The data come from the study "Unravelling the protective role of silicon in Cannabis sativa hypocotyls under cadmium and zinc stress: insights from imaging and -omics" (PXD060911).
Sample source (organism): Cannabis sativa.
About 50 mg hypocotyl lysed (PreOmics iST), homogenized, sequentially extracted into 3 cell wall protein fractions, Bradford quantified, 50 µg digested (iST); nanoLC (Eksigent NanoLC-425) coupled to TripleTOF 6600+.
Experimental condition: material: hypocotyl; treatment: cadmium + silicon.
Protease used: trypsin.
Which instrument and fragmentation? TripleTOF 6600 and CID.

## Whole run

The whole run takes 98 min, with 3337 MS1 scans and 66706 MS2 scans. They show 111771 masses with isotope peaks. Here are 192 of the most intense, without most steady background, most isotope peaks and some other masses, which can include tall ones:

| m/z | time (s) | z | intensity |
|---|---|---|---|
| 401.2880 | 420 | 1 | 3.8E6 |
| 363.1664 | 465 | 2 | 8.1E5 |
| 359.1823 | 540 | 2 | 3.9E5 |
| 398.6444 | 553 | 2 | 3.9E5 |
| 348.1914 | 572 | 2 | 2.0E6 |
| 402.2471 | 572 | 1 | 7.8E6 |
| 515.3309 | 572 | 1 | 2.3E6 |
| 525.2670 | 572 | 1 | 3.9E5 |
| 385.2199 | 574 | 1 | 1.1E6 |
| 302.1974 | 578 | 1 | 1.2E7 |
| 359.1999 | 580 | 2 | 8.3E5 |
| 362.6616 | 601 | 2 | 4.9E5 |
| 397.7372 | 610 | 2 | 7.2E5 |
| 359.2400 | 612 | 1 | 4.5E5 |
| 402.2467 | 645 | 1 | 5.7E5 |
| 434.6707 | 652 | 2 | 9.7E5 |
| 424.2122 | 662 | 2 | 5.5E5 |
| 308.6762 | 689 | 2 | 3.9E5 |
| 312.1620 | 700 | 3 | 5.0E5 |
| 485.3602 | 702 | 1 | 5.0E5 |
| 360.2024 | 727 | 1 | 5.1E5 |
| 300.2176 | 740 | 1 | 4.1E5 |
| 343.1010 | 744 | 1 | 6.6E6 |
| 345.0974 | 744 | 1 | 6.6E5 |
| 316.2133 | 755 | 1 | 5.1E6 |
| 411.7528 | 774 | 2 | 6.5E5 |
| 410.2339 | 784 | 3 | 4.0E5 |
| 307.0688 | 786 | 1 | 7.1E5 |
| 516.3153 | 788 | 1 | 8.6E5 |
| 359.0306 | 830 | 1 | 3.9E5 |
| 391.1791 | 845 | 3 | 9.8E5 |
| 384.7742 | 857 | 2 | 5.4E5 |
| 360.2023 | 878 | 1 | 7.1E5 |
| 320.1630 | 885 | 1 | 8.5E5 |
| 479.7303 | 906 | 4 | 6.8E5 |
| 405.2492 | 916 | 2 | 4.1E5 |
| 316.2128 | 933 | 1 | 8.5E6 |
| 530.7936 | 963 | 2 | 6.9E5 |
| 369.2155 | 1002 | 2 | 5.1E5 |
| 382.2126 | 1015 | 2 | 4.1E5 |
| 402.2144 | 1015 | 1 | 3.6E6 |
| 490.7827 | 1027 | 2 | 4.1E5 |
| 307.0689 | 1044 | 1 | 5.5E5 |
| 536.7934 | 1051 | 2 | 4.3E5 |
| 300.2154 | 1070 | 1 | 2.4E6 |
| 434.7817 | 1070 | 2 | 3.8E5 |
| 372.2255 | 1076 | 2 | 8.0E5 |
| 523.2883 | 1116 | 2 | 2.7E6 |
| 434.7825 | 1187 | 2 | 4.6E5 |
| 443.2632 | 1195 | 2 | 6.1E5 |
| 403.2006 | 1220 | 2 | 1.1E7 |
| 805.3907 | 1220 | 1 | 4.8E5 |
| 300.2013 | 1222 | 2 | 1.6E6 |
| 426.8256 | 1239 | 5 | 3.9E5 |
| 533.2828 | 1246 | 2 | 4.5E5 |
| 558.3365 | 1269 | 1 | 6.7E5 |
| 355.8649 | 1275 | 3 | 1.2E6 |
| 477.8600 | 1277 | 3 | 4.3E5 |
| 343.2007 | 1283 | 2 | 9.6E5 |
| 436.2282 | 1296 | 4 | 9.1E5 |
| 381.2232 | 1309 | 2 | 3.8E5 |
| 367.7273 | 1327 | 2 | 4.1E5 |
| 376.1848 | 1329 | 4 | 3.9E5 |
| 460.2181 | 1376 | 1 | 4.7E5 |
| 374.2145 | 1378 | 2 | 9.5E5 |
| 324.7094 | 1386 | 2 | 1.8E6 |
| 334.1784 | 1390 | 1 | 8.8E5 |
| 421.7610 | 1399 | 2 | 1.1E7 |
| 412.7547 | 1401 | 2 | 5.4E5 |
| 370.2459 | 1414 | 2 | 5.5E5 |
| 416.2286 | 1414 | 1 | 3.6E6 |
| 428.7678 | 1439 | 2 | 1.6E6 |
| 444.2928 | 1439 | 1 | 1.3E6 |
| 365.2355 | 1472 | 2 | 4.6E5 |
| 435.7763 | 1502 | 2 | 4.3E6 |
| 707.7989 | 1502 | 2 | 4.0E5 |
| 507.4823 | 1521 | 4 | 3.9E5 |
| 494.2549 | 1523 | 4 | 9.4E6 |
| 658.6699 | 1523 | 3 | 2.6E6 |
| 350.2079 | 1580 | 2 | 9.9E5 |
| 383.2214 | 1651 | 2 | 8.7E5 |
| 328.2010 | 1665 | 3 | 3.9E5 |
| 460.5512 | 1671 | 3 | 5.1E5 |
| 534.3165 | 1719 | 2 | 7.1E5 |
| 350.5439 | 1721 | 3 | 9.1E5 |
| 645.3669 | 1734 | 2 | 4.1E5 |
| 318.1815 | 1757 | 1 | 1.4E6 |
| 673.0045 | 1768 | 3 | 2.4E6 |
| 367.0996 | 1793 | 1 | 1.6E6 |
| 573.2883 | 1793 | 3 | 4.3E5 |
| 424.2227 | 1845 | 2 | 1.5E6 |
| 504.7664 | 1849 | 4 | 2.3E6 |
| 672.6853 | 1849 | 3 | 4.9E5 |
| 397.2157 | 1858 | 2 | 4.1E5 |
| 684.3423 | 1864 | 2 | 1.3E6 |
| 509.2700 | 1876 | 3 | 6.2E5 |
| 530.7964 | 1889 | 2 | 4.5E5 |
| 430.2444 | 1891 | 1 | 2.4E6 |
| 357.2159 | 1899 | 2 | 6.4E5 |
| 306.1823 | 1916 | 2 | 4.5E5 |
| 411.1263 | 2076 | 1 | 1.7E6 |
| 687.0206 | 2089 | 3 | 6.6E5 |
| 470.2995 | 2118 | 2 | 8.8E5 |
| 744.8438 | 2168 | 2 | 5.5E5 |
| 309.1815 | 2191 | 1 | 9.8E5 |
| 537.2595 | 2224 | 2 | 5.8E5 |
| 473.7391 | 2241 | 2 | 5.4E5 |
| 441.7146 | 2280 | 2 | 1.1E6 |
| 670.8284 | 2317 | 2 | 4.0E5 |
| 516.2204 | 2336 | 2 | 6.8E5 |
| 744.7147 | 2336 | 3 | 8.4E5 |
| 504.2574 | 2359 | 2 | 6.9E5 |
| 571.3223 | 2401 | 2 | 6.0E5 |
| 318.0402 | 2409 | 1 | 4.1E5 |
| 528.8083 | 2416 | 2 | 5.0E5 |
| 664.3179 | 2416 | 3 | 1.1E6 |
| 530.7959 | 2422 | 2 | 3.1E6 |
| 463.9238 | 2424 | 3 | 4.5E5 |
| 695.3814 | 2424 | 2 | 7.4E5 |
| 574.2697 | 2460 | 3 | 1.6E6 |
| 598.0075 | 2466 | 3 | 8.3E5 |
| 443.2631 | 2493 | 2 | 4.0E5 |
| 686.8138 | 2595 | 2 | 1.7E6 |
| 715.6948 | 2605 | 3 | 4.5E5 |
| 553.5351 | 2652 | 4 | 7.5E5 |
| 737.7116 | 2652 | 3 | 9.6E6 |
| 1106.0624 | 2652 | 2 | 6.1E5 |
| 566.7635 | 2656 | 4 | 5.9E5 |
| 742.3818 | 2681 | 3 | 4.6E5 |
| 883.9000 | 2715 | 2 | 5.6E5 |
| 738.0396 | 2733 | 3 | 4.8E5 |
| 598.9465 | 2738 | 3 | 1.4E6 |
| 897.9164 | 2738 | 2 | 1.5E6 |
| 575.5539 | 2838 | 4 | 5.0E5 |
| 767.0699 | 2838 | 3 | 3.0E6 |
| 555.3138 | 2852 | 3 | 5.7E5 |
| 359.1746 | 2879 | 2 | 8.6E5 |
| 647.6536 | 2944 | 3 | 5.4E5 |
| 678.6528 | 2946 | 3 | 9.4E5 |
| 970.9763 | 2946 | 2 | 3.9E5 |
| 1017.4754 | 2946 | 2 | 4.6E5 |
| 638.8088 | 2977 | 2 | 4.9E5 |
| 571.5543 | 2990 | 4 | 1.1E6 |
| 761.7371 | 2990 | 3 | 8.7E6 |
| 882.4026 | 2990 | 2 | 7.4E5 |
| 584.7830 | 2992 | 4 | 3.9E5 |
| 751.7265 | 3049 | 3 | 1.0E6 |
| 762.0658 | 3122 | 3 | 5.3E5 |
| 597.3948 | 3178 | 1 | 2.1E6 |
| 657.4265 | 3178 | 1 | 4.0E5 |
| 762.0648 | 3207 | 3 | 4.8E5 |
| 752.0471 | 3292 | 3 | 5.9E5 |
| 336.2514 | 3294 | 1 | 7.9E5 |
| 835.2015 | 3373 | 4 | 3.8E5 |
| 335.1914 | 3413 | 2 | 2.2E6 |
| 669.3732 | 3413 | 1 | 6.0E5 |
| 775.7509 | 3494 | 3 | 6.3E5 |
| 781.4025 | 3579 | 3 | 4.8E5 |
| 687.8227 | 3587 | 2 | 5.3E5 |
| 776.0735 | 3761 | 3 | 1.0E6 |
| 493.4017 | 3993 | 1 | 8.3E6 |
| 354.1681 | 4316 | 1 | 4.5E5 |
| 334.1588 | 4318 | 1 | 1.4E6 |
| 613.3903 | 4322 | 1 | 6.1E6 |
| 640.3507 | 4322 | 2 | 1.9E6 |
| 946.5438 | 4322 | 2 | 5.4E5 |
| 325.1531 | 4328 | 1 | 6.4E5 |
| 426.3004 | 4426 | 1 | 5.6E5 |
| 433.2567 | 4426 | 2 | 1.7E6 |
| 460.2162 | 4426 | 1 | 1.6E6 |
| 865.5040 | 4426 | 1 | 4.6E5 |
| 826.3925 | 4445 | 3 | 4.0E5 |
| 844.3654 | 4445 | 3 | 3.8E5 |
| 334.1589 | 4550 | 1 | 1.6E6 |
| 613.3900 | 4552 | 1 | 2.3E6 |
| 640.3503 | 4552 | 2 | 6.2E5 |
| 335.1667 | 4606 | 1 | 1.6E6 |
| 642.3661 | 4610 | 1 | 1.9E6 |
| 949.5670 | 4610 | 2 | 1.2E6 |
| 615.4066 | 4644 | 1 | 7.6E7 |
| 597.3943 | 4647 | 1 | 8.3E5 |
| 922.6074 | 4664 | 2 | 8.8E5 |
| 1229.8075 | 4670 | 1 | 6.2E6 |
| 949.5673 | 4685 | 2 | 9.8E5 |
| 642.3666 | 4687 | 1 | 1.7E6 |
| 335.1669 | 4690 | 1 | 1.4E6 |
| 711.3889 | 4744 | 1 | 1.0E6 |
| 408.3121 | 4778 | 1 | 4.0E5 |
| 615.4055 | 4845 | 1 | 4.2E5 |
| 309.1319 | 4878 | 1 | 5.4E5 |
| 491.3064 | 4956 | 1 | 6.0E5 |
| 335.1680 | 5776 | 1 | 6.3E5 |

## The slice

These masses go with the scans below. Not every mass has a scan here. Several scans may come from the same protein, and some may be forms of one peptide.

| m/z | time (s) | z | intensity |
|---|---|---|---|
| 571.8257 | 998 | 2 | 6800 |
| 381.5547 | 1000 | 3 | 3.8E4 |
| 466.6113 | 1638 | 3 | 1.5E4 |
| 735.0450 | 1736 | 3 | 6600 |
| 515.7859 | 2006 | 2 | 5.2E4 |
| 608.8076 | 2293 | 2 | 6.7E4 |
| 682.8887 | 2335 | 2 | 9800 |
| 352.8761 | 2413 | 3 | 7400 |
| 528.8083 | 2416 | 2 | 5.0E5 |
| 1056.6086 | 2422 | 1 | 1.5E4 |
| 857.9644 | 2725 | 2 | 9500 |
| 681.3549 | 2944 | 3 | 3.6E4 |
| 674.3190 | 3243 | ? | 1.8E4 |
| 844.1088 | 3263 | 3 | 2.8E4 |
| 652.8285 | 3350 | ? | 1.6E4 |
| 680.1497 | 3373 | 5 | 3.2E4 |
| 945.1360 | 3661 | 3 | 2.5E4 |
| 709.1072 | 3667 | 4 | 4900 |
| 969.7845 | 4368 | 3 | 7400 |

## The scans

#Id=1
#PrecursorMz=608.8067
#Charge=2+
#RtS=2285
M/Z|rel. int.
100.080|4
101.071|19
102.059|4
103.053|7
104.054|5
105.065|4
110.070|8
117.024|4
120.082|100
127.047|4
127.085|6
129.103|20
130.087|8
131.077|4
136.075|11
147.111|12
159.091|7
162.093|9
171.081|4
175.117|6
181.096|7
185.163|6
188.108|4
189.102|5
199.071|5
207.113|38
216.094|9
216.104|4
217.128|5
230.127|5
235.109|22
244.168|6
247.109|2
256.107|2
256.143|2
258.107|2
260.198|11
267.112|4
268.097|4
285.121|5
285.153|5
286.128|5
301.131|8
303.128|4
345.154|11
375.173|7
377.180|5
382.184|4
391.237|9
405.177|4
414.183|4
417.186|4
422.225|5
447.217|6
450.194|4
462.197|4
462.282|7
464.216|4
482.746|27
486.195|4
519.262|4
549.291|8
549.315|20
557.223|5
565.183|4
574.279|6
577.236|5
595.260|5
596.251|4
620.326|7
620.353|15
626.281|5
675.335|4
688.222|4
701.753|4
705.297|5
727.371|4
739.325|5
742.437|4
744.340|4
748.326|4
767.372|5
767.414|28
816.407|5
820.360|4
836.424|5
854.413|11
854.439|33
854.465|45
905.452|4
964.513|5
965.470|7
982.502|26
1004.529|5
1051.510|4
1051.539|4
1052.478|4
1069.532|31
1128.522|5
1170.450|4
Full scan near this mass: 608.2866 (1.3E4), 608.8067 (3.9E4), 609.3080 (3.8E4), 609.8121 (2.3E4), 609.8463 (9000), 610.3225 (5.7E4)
Peak annotations: 147.111 is y1 +K | 260.198 is y2 +I | 391.237 is y3 +M | 462.282 is y4 +A | 549.315 is y5 +S | 620.353 is y6 +A | 767.414 is y7 +F | 854.439 is y8 +S | 982.502 is y9 +Q | 1069.532 is y10 +S | 235.109 is b2 +FS | 450.194 is b4 +QS | 129.103 is y1-H2O | 130.087 is y1-NH3 | 836.424 is y8-H2O | 965.470 is y9-NH3 | 482.746 is y9-H2O(2+) | 1051.510 is y10-H2O | 345.154 is b3-H2O | 1052.478 is b10-H2O | 207.113 is a2 | 285.121 is int(SQS-H2O) | 303.128 is int(SQS) | 377.180 is int(FASA) | 101.071 is immonium Q | 104.054 is immonium M | 120.082 is immonium F
Best hit: FSQSFASAMIK
P(correct): 0.99
Protein: peroxidase (G4B88_008881, A0A7J6HPV5)

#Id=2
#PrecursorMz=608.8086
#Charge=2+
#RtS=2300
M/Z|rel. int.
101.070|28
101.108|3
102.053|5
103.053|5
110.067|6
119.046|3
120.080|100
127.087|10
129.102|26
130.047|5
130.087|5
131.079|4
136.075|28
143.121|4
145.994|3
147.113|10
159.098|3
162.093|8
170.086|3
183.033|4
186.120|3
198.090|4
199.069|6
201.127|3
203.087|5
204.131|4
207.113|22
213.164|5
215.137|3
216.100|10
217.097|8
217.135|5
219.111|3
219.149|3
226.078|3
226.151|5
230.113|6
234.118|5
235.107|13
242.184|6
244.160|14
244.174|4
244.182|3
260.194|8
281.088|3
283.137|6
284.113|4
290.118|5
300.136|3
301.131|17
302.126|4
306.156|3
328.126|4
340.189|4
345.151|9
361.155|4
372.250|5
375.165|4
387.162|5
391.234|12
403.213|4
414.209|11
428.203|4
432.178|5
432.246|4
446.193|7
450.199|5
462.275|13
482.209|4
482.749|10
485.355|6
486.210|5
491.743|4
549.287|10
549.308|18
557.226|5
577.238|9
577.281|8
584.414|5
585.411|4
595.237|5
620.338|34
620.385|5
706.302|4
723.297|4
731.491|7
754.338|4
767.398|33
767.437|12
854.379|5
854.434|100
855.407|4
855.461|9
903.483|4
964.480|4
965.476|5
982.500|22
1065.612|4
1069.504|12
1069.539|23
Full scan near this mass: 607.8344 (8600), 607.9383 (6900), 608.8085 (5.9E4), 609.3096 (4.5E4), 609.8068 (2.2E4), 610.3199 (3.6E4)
The same precursor as scan 1 and at about the same time. Shared peaks include scan 1's y3, y4, y5, y6, y7, y8, y9 and y10.
Peak annotations: 147.113 is y1 +K | 260.194 is y2 +I | 391.234 is y3 +M | 462.275 is y4 +A | 549.308 is y5 +S | 620.338 is y6 +A | 767.398 is y7 +F | 854.434 is y8 +S | 982.500 is y9 +Q | 1069.539 is y10 +S | 235.107 is b2 +FS | 450.199 is b4 +QS | 129.102 is y1-H2O | 130.087 is y1-NH3 | 242.184 is y2-H2O | 964.480 is y9-H2O | 965.476 is y9-NH3 | 482.749 is y9-H2O(2+) | 217.097 is b2-H2O | 345.151 is b3-H2O | 207.113 is a2 | 219.111 is int(FA) | 230.113 is int(ASA) | 290.118 is int(SAM) | 361.155 is int(ASAM) | 101.070 is immonium Q | 101.108 is immonium K | 120.080 is immonium F
Best hit: FSQSFASAMIK
P(correct): 0.99
Protein: peroxidase (G4B88_008881, A0A7J6HPV5)

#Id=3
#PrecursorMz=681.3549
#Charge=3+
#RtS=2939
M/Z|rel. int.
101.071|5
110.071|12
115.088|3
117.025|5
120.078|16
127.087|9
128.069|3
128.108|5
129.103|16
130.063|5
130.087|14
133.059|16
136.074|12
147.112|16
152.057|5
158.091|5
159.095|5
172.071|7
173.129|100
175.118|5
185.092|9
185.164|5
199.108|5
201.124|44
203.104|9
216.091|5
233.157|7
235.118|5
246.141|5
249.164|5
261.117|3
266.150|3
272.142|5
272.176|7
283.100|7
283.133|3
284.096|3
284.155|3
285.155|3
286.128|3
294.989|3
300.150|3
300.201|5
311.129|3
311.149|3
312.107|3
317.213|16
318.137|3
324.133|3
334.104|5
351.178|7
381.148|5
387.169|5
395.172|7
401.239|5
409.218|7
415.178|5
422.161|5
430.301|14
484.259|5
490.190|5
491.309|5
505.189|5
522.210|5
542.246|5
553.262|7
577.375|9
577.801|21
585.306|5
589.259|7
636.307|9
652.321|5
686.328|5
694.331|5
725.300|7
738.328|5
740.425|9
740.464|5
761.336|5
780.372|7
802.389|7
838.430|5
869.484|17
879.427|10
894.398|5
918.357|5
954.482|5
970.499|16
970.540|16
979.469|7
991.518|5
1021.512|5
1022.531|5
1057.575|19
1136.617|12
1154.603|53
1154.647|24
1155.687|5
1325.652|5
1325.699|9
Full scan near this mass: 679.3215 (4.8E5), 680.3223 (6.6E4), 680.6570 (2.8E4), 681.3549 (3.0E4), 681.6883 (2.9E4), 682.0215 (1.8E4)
Peak annotations: 147.112 is y1 +K | 317.213 is y3 +GL | 430.301 is y4 +I | 577.375 is y5 +F | 740.425 is y6 +Y | 869.484 is y7 +E | 970.540 is y8 +T | 1057.575 is y9 +S | 1154.603 is y10 +P | 577.801 is y10(2+) | 1325.652 is y12 +GN | 201.124 is b2 +SL | 401.239 is b4 +VT | 129.103 is y1-H2O | 130.087 is y1-NH3 | 1136.617 is y10-H2O | 173.129 is a2 | 172.071 is int(GN) | 185.092 is int(PS) | 203.104 is int(TT) | 415.178 is int(PSTE) | 553.262 is int(EYFI) | 101.071 is immonium Q | 120.078 is immonium F | 136.074 is immonium Y
Best hit: SLVTTSQGNPSTEYFIGLK
P(correct): 0.99
Protein: Peptidase A1 domain-containing protein (A0A803Q250)

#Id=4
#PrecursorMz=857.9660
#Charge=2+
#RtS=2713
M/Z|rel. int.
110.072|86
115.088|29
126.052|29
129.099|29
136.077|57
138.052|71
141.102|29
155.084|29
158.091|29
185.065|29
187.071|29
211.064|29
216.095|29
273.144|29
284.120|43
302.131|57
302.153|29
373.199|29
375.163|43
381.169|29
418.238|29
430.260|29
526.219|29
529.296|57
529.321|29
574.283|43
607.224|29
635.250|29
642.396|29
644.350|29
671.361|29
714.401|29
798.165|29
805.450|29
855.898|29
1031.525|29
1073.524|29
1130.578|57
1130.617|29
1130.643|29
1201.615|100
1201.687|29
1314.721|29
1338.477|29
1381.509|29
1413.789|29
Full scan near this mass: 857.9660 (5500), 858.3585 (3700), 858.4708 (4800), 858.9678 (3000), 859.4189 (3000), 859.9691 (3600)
Peak annotations: 529.296 is y5 | 642.396 is y6 +I | 805.450 is y7 +Y | 1130.578 is y11 | 1201.615 is y12 +A | 1314.721 is y13 +L | 1413.789 is y14 +V | 302.131 is b3 +DSV | 1073.524 is b11 | 158.091 is y1-NH3 | 284.120 is b3-H2O | 375.163 is int(PNY) | 136.077 is immonium Y
Best hit: DSVVLAGGPNYIVPTGR
P(correct): 0.90
Protein: peroxidase (G4B88_008881, A0A7J6HPV5)

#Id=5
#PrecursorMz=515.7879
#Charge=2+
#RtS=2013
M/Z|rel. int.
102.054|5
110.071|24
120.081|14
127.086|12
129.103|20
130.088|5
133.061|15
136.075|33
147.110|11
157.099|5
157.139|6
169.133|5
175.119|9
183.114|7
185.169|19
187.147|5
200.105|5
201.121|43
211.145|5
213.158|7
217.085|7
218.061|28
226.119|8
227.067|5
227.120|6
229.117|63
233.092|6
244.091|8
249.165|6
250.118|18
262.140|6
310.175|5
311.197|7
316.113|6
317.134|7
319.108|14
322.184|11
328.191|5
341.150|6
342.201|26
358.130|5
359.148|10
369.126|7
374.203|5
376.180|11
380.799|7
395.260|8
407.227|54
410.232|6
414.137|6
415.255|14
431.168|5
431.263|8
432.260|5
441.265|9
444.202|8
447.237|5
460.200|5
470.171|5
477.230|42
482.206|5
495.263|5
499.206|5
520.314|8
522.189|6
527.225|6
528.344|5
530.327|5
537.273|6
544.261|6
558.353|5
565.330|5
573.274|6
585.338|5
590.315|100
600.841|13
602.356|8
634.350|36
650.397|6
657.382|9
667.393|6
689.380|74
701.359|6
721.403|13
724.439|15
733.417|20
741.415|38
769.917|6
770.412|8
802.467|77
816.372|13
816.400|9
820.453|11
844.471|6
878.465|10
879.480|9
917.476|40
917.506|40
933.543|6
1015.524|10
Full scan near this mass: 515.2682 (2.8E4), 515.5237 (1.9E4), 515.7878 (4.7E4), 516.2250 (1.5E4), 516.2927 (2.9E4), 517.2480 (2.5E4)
Peak annotations: 147.110 is y1 +K | 262.140 is y2 +D | 376.180 is y3 +N | 477.230 is y4 +T | 590.315 is y5 +L | 689.380 is y6 +V | 802.467 is y7 +L | 917.506 is y8 +D | 229.117 is b2 +ID | 342.201 is b3 +L | 441.265 is b4 +V | 129.103 is y1-H2O | 130.088 is y1-NH3 | 460.200 is y4-NH3 | 201.121 is a2
Best hit: IDLVLTNDK
P(correct): 0.90
Protein: Peptidase A1 domain-containing protein (A0A803Q250)

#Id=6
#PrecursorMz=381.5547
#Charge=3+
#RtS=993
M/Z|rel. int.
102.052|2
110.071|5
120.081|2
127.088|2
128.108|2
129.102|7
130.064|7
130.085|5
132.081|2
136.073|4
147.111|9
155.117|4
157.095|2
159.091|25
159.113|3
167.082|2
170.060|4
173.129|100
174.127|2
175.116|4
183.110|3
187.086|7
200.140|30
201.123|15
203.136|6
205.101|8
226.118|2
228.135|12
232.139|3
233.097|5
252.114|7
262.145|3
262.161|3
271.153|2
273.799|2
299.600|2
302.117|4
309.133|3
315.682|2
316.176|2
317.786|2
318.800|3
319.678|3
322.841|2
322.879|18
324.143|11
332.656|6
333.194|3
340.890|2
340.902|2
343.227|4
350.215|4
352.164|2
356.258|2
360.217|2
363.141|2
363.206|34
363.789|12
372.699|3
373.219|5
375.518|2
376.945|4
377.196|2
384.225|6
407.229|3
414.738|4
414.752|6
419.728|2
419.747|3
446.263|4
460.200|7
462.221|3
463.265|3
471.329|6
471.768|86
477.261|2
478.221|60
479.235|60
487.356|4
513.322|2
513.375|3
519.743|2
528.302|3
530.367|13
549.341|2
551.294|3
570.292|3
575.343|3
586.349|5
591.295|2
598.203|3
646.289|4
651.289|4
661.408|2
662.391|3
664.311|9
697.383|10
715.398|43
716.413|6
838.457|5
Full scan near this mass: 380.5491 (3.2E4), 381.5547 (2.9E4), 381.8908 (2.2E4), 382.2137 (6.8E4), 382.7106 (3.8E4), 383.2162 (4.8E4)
Peak annotations: 147.111 is y1 +K | 471.329 is y4 +KPV | 586.349 is y5 +D | 715.398 is y6 +E | 414.752 is y7(2+) +I | 471.768 is y8(2+) +N | 528.302 is y9(2+) +I | 201.123 is b2 +SI | 129.102 is y1-H2O | 130.085 is y1-NH3 | 697.383 is y6-H2O | 183.110 is b2-H2O | 173.129 is a2
Best hit: SINIEDKPVK
P(correct): 0.99
Protein: Peptidase A1 domain-containing protein (A0A803Q250)

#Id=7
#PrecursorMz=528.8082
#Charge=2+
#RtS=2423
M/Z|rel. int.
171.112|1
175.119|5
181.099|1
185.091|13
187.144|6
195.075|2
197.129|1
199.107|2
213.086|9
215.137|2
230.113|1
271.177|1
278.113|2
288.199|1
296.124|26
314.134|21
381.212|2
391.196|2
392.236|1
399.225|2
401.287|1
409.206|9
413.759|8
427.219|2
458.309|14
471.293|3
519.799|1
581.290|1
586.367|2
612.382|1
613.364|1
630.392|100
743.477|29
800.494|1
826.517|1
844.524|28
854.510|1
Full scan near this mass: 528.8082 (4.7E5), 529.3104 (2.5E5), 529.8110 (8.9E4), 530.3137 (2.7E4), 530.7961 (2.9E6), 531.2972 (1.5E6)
Peak annotations: 175.119 is y1 +R | 288.199 is y2 +L | 401.287 is y3 +L | 458.309 is y4 +G | 630.392 is y6 +TA | 743.477 is y7 +I | 844.524 is y8 +T | 471.293 is y9(2+) +P | 213.086 is b2 +DP | 314.134 is b3 +T | 427.219 is b4 +I | 271.177 is y2-NH3 | 612.382 is y6-H2O | 613.364 is y6-NH3 | 826.517 is y8-H2O | 413.759 is y8-H2O(2+) | 195.075 is b2-H2O | 296.124 is b3-H2O | 409.206 is b4-H2O | 581.290 is b6-H2O | 185.091 is a2 | 399.225 is a4 | 519.799 is prec-H2O(2+) | 171.112 is int(GL) | 181.099 is int(PT-H2O) | 187.144 is int(TI-CO) | 197.129 is int(TI-H2O) | 199.107 is int(PT) | 215.137 is int(TI) | 230.113 is int(TAG)
Best hit: DPTITAGLLR
P(correct): 0.99
Protein: peroxidase (G4B88_008881, A0A7J6HPV5)

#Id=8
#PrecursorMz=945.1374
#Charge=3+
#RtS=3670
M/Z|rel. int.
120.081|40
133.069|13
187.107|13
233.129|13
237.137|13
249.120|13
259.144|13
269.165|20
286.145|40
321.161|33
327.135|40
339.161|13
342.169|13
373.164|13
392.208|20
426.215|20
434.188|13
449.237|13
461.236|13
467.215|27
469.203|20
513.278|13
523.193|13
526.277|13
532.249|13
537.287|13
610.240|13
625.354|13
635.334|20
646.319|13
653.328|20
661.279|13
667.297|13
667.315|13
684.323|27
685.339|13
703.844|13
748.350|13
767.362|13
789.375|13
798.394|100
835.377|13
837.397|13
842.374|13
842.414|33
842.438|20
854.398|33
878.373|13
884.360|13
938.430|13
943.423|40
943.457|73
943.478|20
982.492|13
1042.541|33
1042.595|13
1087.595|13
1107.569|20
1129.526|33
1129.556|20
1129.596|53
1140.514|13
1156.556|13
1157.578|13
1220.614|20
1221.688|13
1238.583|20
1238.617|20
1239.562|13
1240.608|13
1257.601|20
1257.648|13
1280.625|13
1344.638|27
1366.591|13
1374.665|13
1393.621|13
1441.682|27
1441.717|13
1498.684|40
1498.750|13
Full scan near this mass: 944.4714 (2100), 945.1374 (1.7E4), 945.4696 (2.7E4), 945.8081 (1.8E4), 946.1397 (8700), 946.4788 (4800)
Peak annotations: 537.287 is y4 | 842.414 is y7 +SAF | 943.457 is y8 +T | 1042.541 is y9 +V | 1129.556 is y10 +S | 1257.601 is y11 +Q | 1344.638 is y12 +S | 1441.717 is y13 +P | 1498.750 is y14 +G | 798.394 is y15(2+) +P | 286.145 is b3 +DGL | 1238.617 is b12 | 667.315 is y5-NH3 | 1240.608 is y11-NH3 | 789.375 is y15-H2O(2+) | 1220.614 is b12-H2O | 1374.665 is b14-H2O | 653.328 is int(PNDVNL) | 120.081 is immonium F
Best hit: DGLVSNPNDVNLPGPSQSVTSAFQSFR
P(correct): 0.90
Protein: peroxidase (G4B88_008881, A0A7J6HPV5)

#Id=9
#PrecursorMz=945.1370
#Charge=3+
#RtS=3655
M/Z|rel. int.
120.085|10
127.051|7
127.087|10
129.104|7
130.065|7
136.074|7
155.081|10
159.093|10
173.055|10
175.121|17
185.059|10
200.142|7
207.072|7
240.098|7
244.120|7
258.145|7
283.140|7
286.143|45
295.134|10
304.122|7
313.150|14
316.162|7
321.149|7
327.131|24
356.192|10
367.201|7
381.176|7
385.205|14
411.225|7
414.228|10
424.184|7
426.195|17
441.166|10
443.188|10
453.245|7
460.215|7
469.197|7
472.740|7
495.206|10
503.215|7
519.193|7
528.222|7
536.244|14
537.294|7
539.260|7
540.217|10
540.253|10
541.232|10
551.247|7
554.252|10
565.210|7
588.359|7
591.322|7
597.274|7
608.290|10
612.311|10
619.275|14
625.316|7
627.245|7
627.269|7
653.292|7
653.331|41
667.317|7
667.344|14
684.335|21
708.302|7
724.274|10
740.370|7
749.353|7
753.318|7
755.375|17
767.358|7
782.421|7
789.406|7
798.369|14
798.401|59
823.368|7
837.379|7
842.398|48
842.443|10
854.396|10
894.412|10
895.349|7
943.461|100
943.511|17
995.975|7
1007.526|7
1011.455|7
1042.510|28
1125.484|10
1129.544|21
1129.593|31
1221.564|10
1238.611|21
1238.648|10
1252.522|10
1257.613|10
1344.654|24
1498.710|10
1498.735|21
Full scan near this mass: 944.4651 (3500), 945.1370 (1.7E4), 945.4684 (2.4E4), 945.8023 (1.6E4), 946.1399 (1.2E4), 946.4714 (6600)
Same precursor as scan 8 and at about the same time. Shared peaks include that scan's b3, b12, y8, y10, y11, y12, y14 and y15(2+).
Peak annotations: 175.121 is y1 +R | 684.335 is y5 | 755.375 is y6 +A | 943.461 is y8 +TS | 1129.544 is y10 +SV | 1257.613 is y11 +Q | 1344.654 is y12 +S | 1498.735 is y14 +GP | 798.401 is y15(2+) +P | 173.055 is b2 +DG | 286.143 is b3 +L | 385.205 is b4 +V | 1011.455 is b10 | 1238.611 is b12 +NL | 667.317 is y5-NH3 | 367.201 is b4-H2O | 894.412 is b9-H2O | 1221.564 is b12-NH3 | 258.145 is a3 | 313.150 is int(PSQ) | 327.131 is int(PND) | 426.195 is int(PNDV) | 443.188 is int(NDVN) | 554.252 is int(PGPSQS)
Best hit: DGLVSNPNDVNLPGPSQSVTSAFQSFR
P(correct): 0.99
Protein: peroxidase (G4B88_008881, A0A7J6HPV5)

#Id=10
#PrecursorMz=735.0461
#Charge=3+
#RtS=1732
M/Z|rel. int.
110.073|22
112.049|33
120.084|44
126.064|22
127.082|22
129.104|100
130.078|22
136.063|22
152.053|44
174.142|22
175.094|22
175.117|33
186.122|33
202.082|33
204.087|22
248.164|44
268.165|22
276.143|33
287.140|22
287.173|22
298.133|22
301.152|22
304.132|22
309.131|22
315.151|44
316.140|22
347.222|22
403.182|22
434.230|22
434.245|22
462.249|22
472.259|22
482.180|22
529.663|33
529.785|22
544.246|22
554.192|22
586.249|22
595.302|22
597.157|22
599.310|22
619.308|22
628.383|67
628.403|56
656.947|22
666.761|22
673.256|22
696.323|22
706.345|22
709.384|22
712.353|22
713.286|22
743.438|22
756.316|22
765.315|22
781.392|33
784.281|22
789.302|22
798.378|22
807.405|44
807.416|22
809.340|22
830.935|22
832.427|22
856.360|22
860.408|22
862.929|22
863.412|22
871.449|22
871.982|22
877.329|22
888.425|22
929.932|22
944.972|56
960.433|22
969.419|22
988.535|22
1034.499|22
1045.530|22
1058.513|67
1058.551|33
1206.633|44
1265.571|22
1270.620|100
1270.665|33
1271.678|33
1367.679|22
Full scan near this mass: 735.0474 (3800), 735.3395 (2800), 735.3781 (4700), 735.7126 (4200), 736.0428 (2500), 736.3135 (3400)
Peak annotations: 248.164 is y2 +TK | 628.403 is y6 | 743.438 is y7 +D | 1058.551 is y10 +PAM[Oxidation] | 529.785 is y10(2+) | 1270.620 is y12 +PD | 807.416 is y16(2+) | 871.449 is y17(2+) +Q | 944.972 is y18(2+) +F | 1045.530 is y20(2+) +SN | 129.104 is y1-H2O | 862.929 is y17-NH3(2+) | 863.412 is b17-H2O(2+) | 287.173 is a3
Best hit: LSNFQGTGKPDPAM[Oxidation]DPALVTK
P(correct): 0.90
Protein: peroxidase (G4B88_008881, A0A7J6HPV5)

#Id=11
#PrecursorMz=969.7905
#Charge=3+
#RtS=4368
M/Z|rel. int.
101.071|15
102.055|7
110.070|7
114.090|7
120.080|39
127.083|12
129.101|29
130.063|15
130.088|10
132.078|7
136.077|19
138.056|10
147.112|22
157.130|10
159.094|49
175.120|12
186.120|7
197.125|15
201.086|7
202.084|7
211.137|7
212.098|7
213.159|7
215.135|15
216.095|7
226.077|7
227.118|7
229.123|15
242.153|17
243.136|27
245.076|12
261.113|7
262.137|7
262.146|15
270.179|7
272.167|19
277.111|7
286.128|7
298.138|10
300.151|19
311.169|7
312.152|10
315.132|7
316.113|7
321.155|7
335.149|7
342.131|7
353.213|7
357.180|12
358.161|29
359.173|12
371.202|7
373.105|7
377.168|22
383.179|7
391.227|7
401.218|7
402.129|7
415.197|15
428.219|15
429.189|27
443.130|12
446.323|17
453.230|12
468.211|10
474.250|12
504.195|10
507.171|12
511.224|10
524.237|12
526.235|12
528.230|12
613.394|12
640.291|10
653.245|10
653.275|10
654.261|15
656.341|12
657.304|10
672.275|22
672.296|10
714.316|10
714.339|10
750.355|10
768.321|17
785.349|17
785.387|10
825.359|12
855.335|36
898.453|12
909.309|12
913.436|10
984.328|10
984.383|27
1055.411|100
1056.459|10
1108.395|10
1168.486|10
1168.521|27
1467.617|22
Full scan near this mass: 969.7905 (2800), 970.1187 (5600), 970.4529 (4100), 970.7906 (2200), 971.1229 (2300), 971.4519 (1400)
Peak annotations: 147.112 is y1 +K | 262.137 is y2 +D | 377.168 is y3 +D | 524.237 is y4 +F | 653.275 is y5 +E | 855.335 is y7 +SD | 984.383 is y8 +E | 1055.411 is y9 +A | 1168.486 is y10 +L | 1467.617 is y13 +GNQ | 243.136 is b2 +IE | 358.161 is b3 +D | 657.304 is b6 +AID | 714.339 is b7 +G | 898.453 is b9 +AI | 129.101 is y1-H2O | 130.088 is y1-NH3 | 316.113 is int(EDA) | 415.197 is int(WLD) | 507.171 is int(DEFD) | 101.071 is immonium Q | 102.055 is immonium E | 120.080 is immonium F | 159.094 is immonium W
Best hit: IEDAIDGAIQWLDGNQLAESDEFDDK
P(correct): 0.90
Protein: Uncharacterized protein (LOC115716233, A0A803PKL1)

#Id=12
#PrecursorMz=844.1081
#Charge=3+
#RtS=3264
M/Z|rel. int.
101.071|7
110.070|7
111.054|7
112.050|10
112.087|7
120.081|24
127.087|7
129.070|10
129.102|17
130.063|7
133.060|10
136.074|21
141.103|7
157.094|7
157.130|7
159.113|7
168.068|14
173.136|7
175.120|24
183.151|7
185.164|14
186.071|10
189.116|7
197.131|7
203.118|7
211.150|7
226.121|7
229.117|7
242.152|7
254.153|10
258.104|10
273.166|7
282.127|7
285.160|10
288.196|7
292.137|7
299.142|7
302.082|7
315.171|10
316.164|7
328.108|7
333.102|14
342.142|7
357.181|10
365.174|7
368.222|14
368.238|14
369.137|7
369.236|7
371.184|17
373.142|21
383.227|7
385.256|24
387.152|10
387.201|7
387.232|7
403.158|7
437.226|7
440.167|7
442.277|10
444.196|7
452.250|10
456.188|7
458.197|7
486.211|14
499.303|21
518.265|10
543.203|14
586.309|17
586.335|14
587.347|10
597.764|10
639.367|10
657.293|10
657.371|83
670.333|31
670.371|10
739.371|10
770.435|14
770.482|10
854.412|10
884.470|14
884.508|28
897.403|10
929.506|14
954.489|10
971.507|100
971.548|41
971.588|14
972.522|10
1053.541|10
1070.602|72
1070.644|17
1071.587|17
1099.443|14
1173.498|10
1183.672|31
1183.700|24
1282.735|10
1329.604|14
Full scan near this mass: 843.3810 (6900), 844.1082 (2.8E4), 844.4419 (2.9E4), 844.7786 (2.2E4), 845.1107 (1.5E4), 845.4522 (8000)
Peak annotations: 175.120 is y1 +R | 385.256 is y3 +PI | 499.303 is y4 +N | 586.335 is y5 +S | 657.371 is y6 +A | 884.508 is y8 +NL | 1070.602 is y10 +VS | 1183.672 is y11 +L | 1282.735 is y12 +V | 229.117 is b2 +ID | 357.181 is b3 +Q | 486.211 is b4 +E | 670.333 is b6 +LA | 368.222 is y3-NH3 | 285.160 is y5-NH3(2+) | 639.367 is y6-H2O | 954.489 is y9-NH3 | 770.435 is y15-H2O(2+) | 739.371 is b7-H2O | 1329.604 is b13-H2O | 101.071 is immonium Q | 112.087 is immonium R-NH3
Best hit: IDQELASDTTSSVLVSNLASNPIR
P(correct): 0.99
Protein: peroxidase (G4B88_008881, A0A7J6HPV5)

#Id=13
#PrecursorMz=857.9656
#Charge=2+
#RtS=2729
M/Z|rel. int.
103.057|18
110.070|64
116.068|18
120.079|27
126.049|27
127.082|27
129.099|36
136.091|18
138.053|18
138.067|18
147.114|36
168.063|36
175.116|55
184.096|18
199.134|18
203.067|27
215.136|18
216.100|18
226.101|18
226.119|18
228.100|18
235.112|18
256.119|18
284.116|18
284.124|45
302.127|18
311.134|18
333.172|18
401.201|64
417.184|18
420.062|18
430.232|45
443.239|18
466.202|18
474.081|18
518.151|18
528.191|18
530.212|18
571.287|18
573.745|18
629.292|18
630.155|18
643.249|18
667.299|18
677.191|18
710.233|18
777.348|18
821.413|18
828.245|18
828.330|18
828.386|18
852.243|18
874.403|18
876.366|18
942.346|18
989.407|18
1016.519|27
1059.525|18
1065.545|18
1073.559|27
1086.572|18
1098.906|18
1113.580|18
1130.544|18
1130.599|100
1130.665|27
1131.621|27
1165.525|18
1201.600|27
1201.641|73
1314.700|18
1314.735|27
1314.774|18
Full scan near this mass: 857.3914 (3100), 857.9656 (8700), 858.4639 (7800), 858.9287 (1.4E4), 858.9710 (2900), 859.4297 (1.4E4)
Same precursor as scan 4 and at about the same time. Shared peaks include scan 4's b3, y11, y12 and y13.
Peak annotations: 175.116 is y1 +R | 430.232 is y4 +PTG | 1073.559 is y10 | 1130.599 is y11 +G | 1201.641 is y12 +A | 1314.700 is y13 +L | 203.067 is b2 +DS | 302.127 is b3 +V | 401.201 is b4 +V | 1113.580 is y11-NH3 | 284.124 is b3-H2O
Best hit: DSVVLAGGPNYIVPTGR
P(correct): 0.90
Protein: peroxidase (G4B88_008881, A0A7J6HPV5)

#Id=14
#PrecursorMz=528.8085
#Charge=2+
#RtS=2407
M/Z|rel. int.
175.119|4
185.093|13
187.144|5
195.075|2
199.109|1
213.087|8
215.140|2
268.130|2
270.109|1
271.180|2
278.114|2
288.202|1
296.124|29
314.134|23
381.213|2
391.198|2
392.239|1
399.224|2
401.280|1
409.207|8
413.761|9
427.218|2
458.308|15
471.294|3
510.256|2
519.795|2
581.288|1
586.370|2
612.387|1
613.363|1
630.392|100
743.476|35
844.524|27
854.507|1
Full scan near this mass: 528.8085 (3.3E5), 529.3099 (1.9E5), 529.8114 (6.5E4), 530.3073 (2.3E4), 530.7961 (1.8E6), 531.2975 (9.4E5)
Same precursor as scan 7 and at about the same time. The peaks in common include that scan's b4, y1, y2, y4, y6, y7, y8 and y9(2+).
Peak annotations: 175.119 is y1 +R | 288.202 is y2 +L | 458.308 is y4 +GL | 630.392 is y6 +TA | 743.476 is y7 +I | 844.524 is y8 +T | 471.294 is y9(2+) +P | 213.087 is b2 +DP | 314.134 is b3 +T | 427.218 is b4 +I | 612.387 is y6-H2O | 613.363 is y6-NH3 | 413.761 is y8-H2O(2+) | 195.075 is b2-H2O | 296.124 is b3-H2O | 409.207 is b4-H2O | 510.256 is b5-H2O | 581.288 is b6-H2O | 185.093 is a2 | 399.224 is a4 | 519.795 is prec-H2O(2+) | 187.144 is int(TI-CO) | 199.109 is int(PT) | 215.140 is int(TI)
Best hit: DPTITAGLLR
P(correct): 0.99
Protein: peroxidase (G4B88_008881, A0A7J6HPV5)

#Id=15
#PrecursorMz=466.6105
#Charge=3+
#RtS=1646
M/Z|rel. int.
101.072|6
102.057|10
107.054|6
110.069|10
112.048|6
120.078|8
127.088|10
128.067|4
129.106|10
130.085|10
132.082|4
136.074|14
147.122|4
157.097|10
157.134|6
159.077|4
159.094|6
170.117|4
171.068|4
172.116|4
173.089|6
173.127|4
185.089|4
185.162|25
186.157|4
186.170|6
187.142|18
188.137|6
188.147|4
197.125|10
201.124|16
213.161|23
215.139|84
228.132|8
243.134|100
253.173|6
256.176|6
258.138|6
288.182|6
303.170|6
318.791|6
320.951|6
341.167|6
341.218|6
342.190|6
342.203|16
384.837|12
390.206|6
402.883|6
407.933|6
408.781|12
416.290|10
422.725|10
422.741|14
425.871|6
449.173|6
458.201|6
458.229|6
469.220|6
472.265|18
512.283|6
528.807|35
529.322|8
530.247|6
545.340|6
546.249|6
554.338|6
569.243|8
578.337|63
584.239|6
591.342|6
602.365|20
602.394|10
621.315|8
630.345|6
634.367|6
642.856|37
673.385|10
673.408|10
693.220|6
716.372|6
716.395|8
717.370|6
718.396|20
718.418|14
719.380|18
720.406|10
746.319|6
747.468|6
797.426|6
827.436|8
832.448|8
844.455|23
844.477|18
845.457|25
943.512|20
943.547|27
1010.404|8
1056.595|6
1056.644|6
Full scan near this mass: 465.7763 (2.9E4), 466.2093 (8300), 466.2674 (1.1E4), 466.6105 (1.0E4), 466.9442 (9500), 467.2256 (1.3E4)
Peak annotations: 416.290 is y3 +IRK | 545.340 is y4 +E | 602.365 is y5 +G | 673.408 is y6 +A | 844.455 is y8 +GN | 422.741 is y8(2+) | 943.547 is y9 +V | 472.265 is y9(2+) | 1056.595 is y10 +L | 528.807 is y10(2+) | 578.337 is y11(2+) +V | 642.856 is y12(2+) +E | 243.134 is b2 +IE | 342.203 is b3 +V | 130.085 is y1-NH3 | 827.436 is y8-NH3 | 215.139 is a2 | 157.097 is int(VG) | 185.162 is int(VL-CO) | 213.161 is int(VL)
Best hit: IEVLVGNAGEIRK
P(correct): 0.95
Protein: peroxidase (G4B88_008881, A0A7J6HPV5)

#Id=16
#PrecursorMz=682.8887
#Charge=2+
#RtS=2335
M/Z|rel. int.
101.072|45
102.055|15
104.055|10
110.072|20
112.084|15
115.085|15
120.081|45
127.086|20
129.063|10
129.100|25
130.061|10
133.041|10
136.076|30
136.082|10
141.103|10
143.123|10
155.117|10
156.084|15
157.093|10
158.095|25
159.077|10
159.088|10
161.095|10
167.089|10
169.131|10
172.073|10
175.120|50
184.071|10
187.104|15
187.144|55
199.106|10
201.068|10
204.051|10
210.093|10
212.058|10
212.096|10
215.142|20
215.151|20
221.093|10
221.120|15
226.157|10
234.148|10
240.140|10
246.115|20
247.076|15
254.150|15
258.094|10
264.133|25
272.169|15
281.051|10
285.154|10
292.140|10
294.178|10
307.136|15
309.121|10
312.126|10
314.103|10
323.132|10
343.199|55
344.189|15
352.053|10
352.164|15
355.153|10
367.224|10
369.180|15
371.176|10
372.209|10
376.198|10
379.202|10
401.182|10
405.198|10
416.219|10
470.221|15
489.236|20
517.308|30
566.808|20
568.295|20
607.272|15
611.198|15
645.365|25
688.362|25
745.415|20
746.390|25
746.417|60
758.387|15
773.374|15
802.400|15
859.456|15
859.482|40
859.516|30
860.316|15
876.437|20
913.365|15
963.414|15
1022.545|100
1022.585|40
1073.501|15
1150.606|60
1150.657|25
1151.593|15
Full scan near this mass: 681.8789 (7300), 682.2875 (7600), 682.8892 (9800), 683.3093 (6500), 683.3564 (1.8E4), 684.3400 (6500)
Peak annotations: 175.120 is y1 +R | 517.308 is y4 +ITQ | 645.365 is y5 +Q | 746.417 is y6 +T | 859.516 is y7 +I | 1022.545 is y8 +Y | 1150.606 is y9 +Q | 215.142 is b2 +TL | 343.199 is b3 +Q | 158.095 is y1-NH3 | 566.808 is y9-H2O(2+) | 489.236 is b4-NH3 | 187.144 is a2 | 101.072 is immonium Q | 136.076 is immonium Y
Best hit: TLQYITQITQR
P(correct): 0.80
Protein: Peptidase A1 domain-containing protein (A0A803Q250), if the peptide is right

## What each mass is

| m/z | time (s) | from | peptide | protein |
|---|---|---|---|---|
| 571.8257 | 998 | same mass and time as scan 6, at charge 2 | SINIEDKPVK | Peptidase A1 domain-containing protein (A0A803Q250) |
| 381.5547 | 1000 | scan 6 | SINIEDKPVK | Peptidase A1 domain-containing protein (A0A803Q250) |
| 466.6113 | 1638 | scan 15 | IEVLVGNAGEIRK | peroxidase (A0A7J6HPV5) |
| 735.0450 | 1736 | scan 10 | LSNFQGTGKPDPAM[Oxidation]DPALVTK | peroxidase (A0A7J6HPV5) |
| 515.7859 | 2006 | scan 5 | IDLVLTNDK | Peptidase A1 domain-containing protein (A0A803Q250) |
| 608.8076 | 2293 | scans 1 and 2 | FSQSFASAMIK | peroxidase (A0A7J6HPV5) |
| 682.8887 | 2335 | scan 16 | TLQYITQITQR (uncertain) | Peptidase A1 domain-containing protein (A0A803Q250), if the peptide is right |
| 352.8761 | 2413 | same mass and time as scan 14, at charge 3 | DPTITAGLLR | peroxidase (A0A7J6HPV5) |
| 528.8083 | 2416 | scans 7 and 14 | DPTITAGLLR | peroxidase (A0A7J6HPV5) |
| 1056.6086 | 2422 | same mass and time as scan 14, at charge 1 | DPTITAGLLR | peroxidase (A0A7J6HPV5) |
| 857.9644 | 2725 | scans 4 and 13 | DSVVLAGGPNYIVPTGR | peroxidase (A0A7J6HPV5) |
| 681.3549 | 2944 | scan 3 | SLVTTSQGNPSTEYFIGLK | Peptidase A1 domain-containing protein (A0A803Q250) |
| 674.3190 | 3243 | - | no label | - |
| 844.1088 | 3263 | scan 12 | IDQELASDTTSSVLVSNLASNPIR | peroxidase (A0A7J6HPV5) |
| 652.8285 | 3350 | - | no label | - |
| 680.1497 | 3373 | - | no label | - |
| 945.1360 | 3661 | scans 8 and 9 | DGLVSNPNDVNLPGPSQSVTSAFQSFR | peroxidase (A0A7J6HPV5) |
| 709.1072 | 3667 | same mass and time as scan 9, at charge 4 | DGLVSNPNDVNLPGPSQSVTSAFQSFR | peroxidase (A0A7J6HPV5) |
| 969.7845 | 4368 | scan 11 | IEDAIDGAIQWLDGNQLAESDEFDDK | Uncharacterized protein (A0A803PKL1) |

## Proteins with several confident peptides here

- Scans 1, 2, 4, 7, 8, 9, 10, 12, 13, 14 and 15: 7 peptides of peroxidase (G4B88_008881, A0A7J6HPV5). These scans cover residues 56-65, 133-149, 151-177, 207-227, 267-301 and 816-828 of its 860 residues.
- Scans 3, 5 and 6: 3 peptides of Peptidase A1 domain-containing protein (A0A803Q250). These scans cover residues 244-272 and 348-356 of its 440 residues. Scan 16 may belong here too.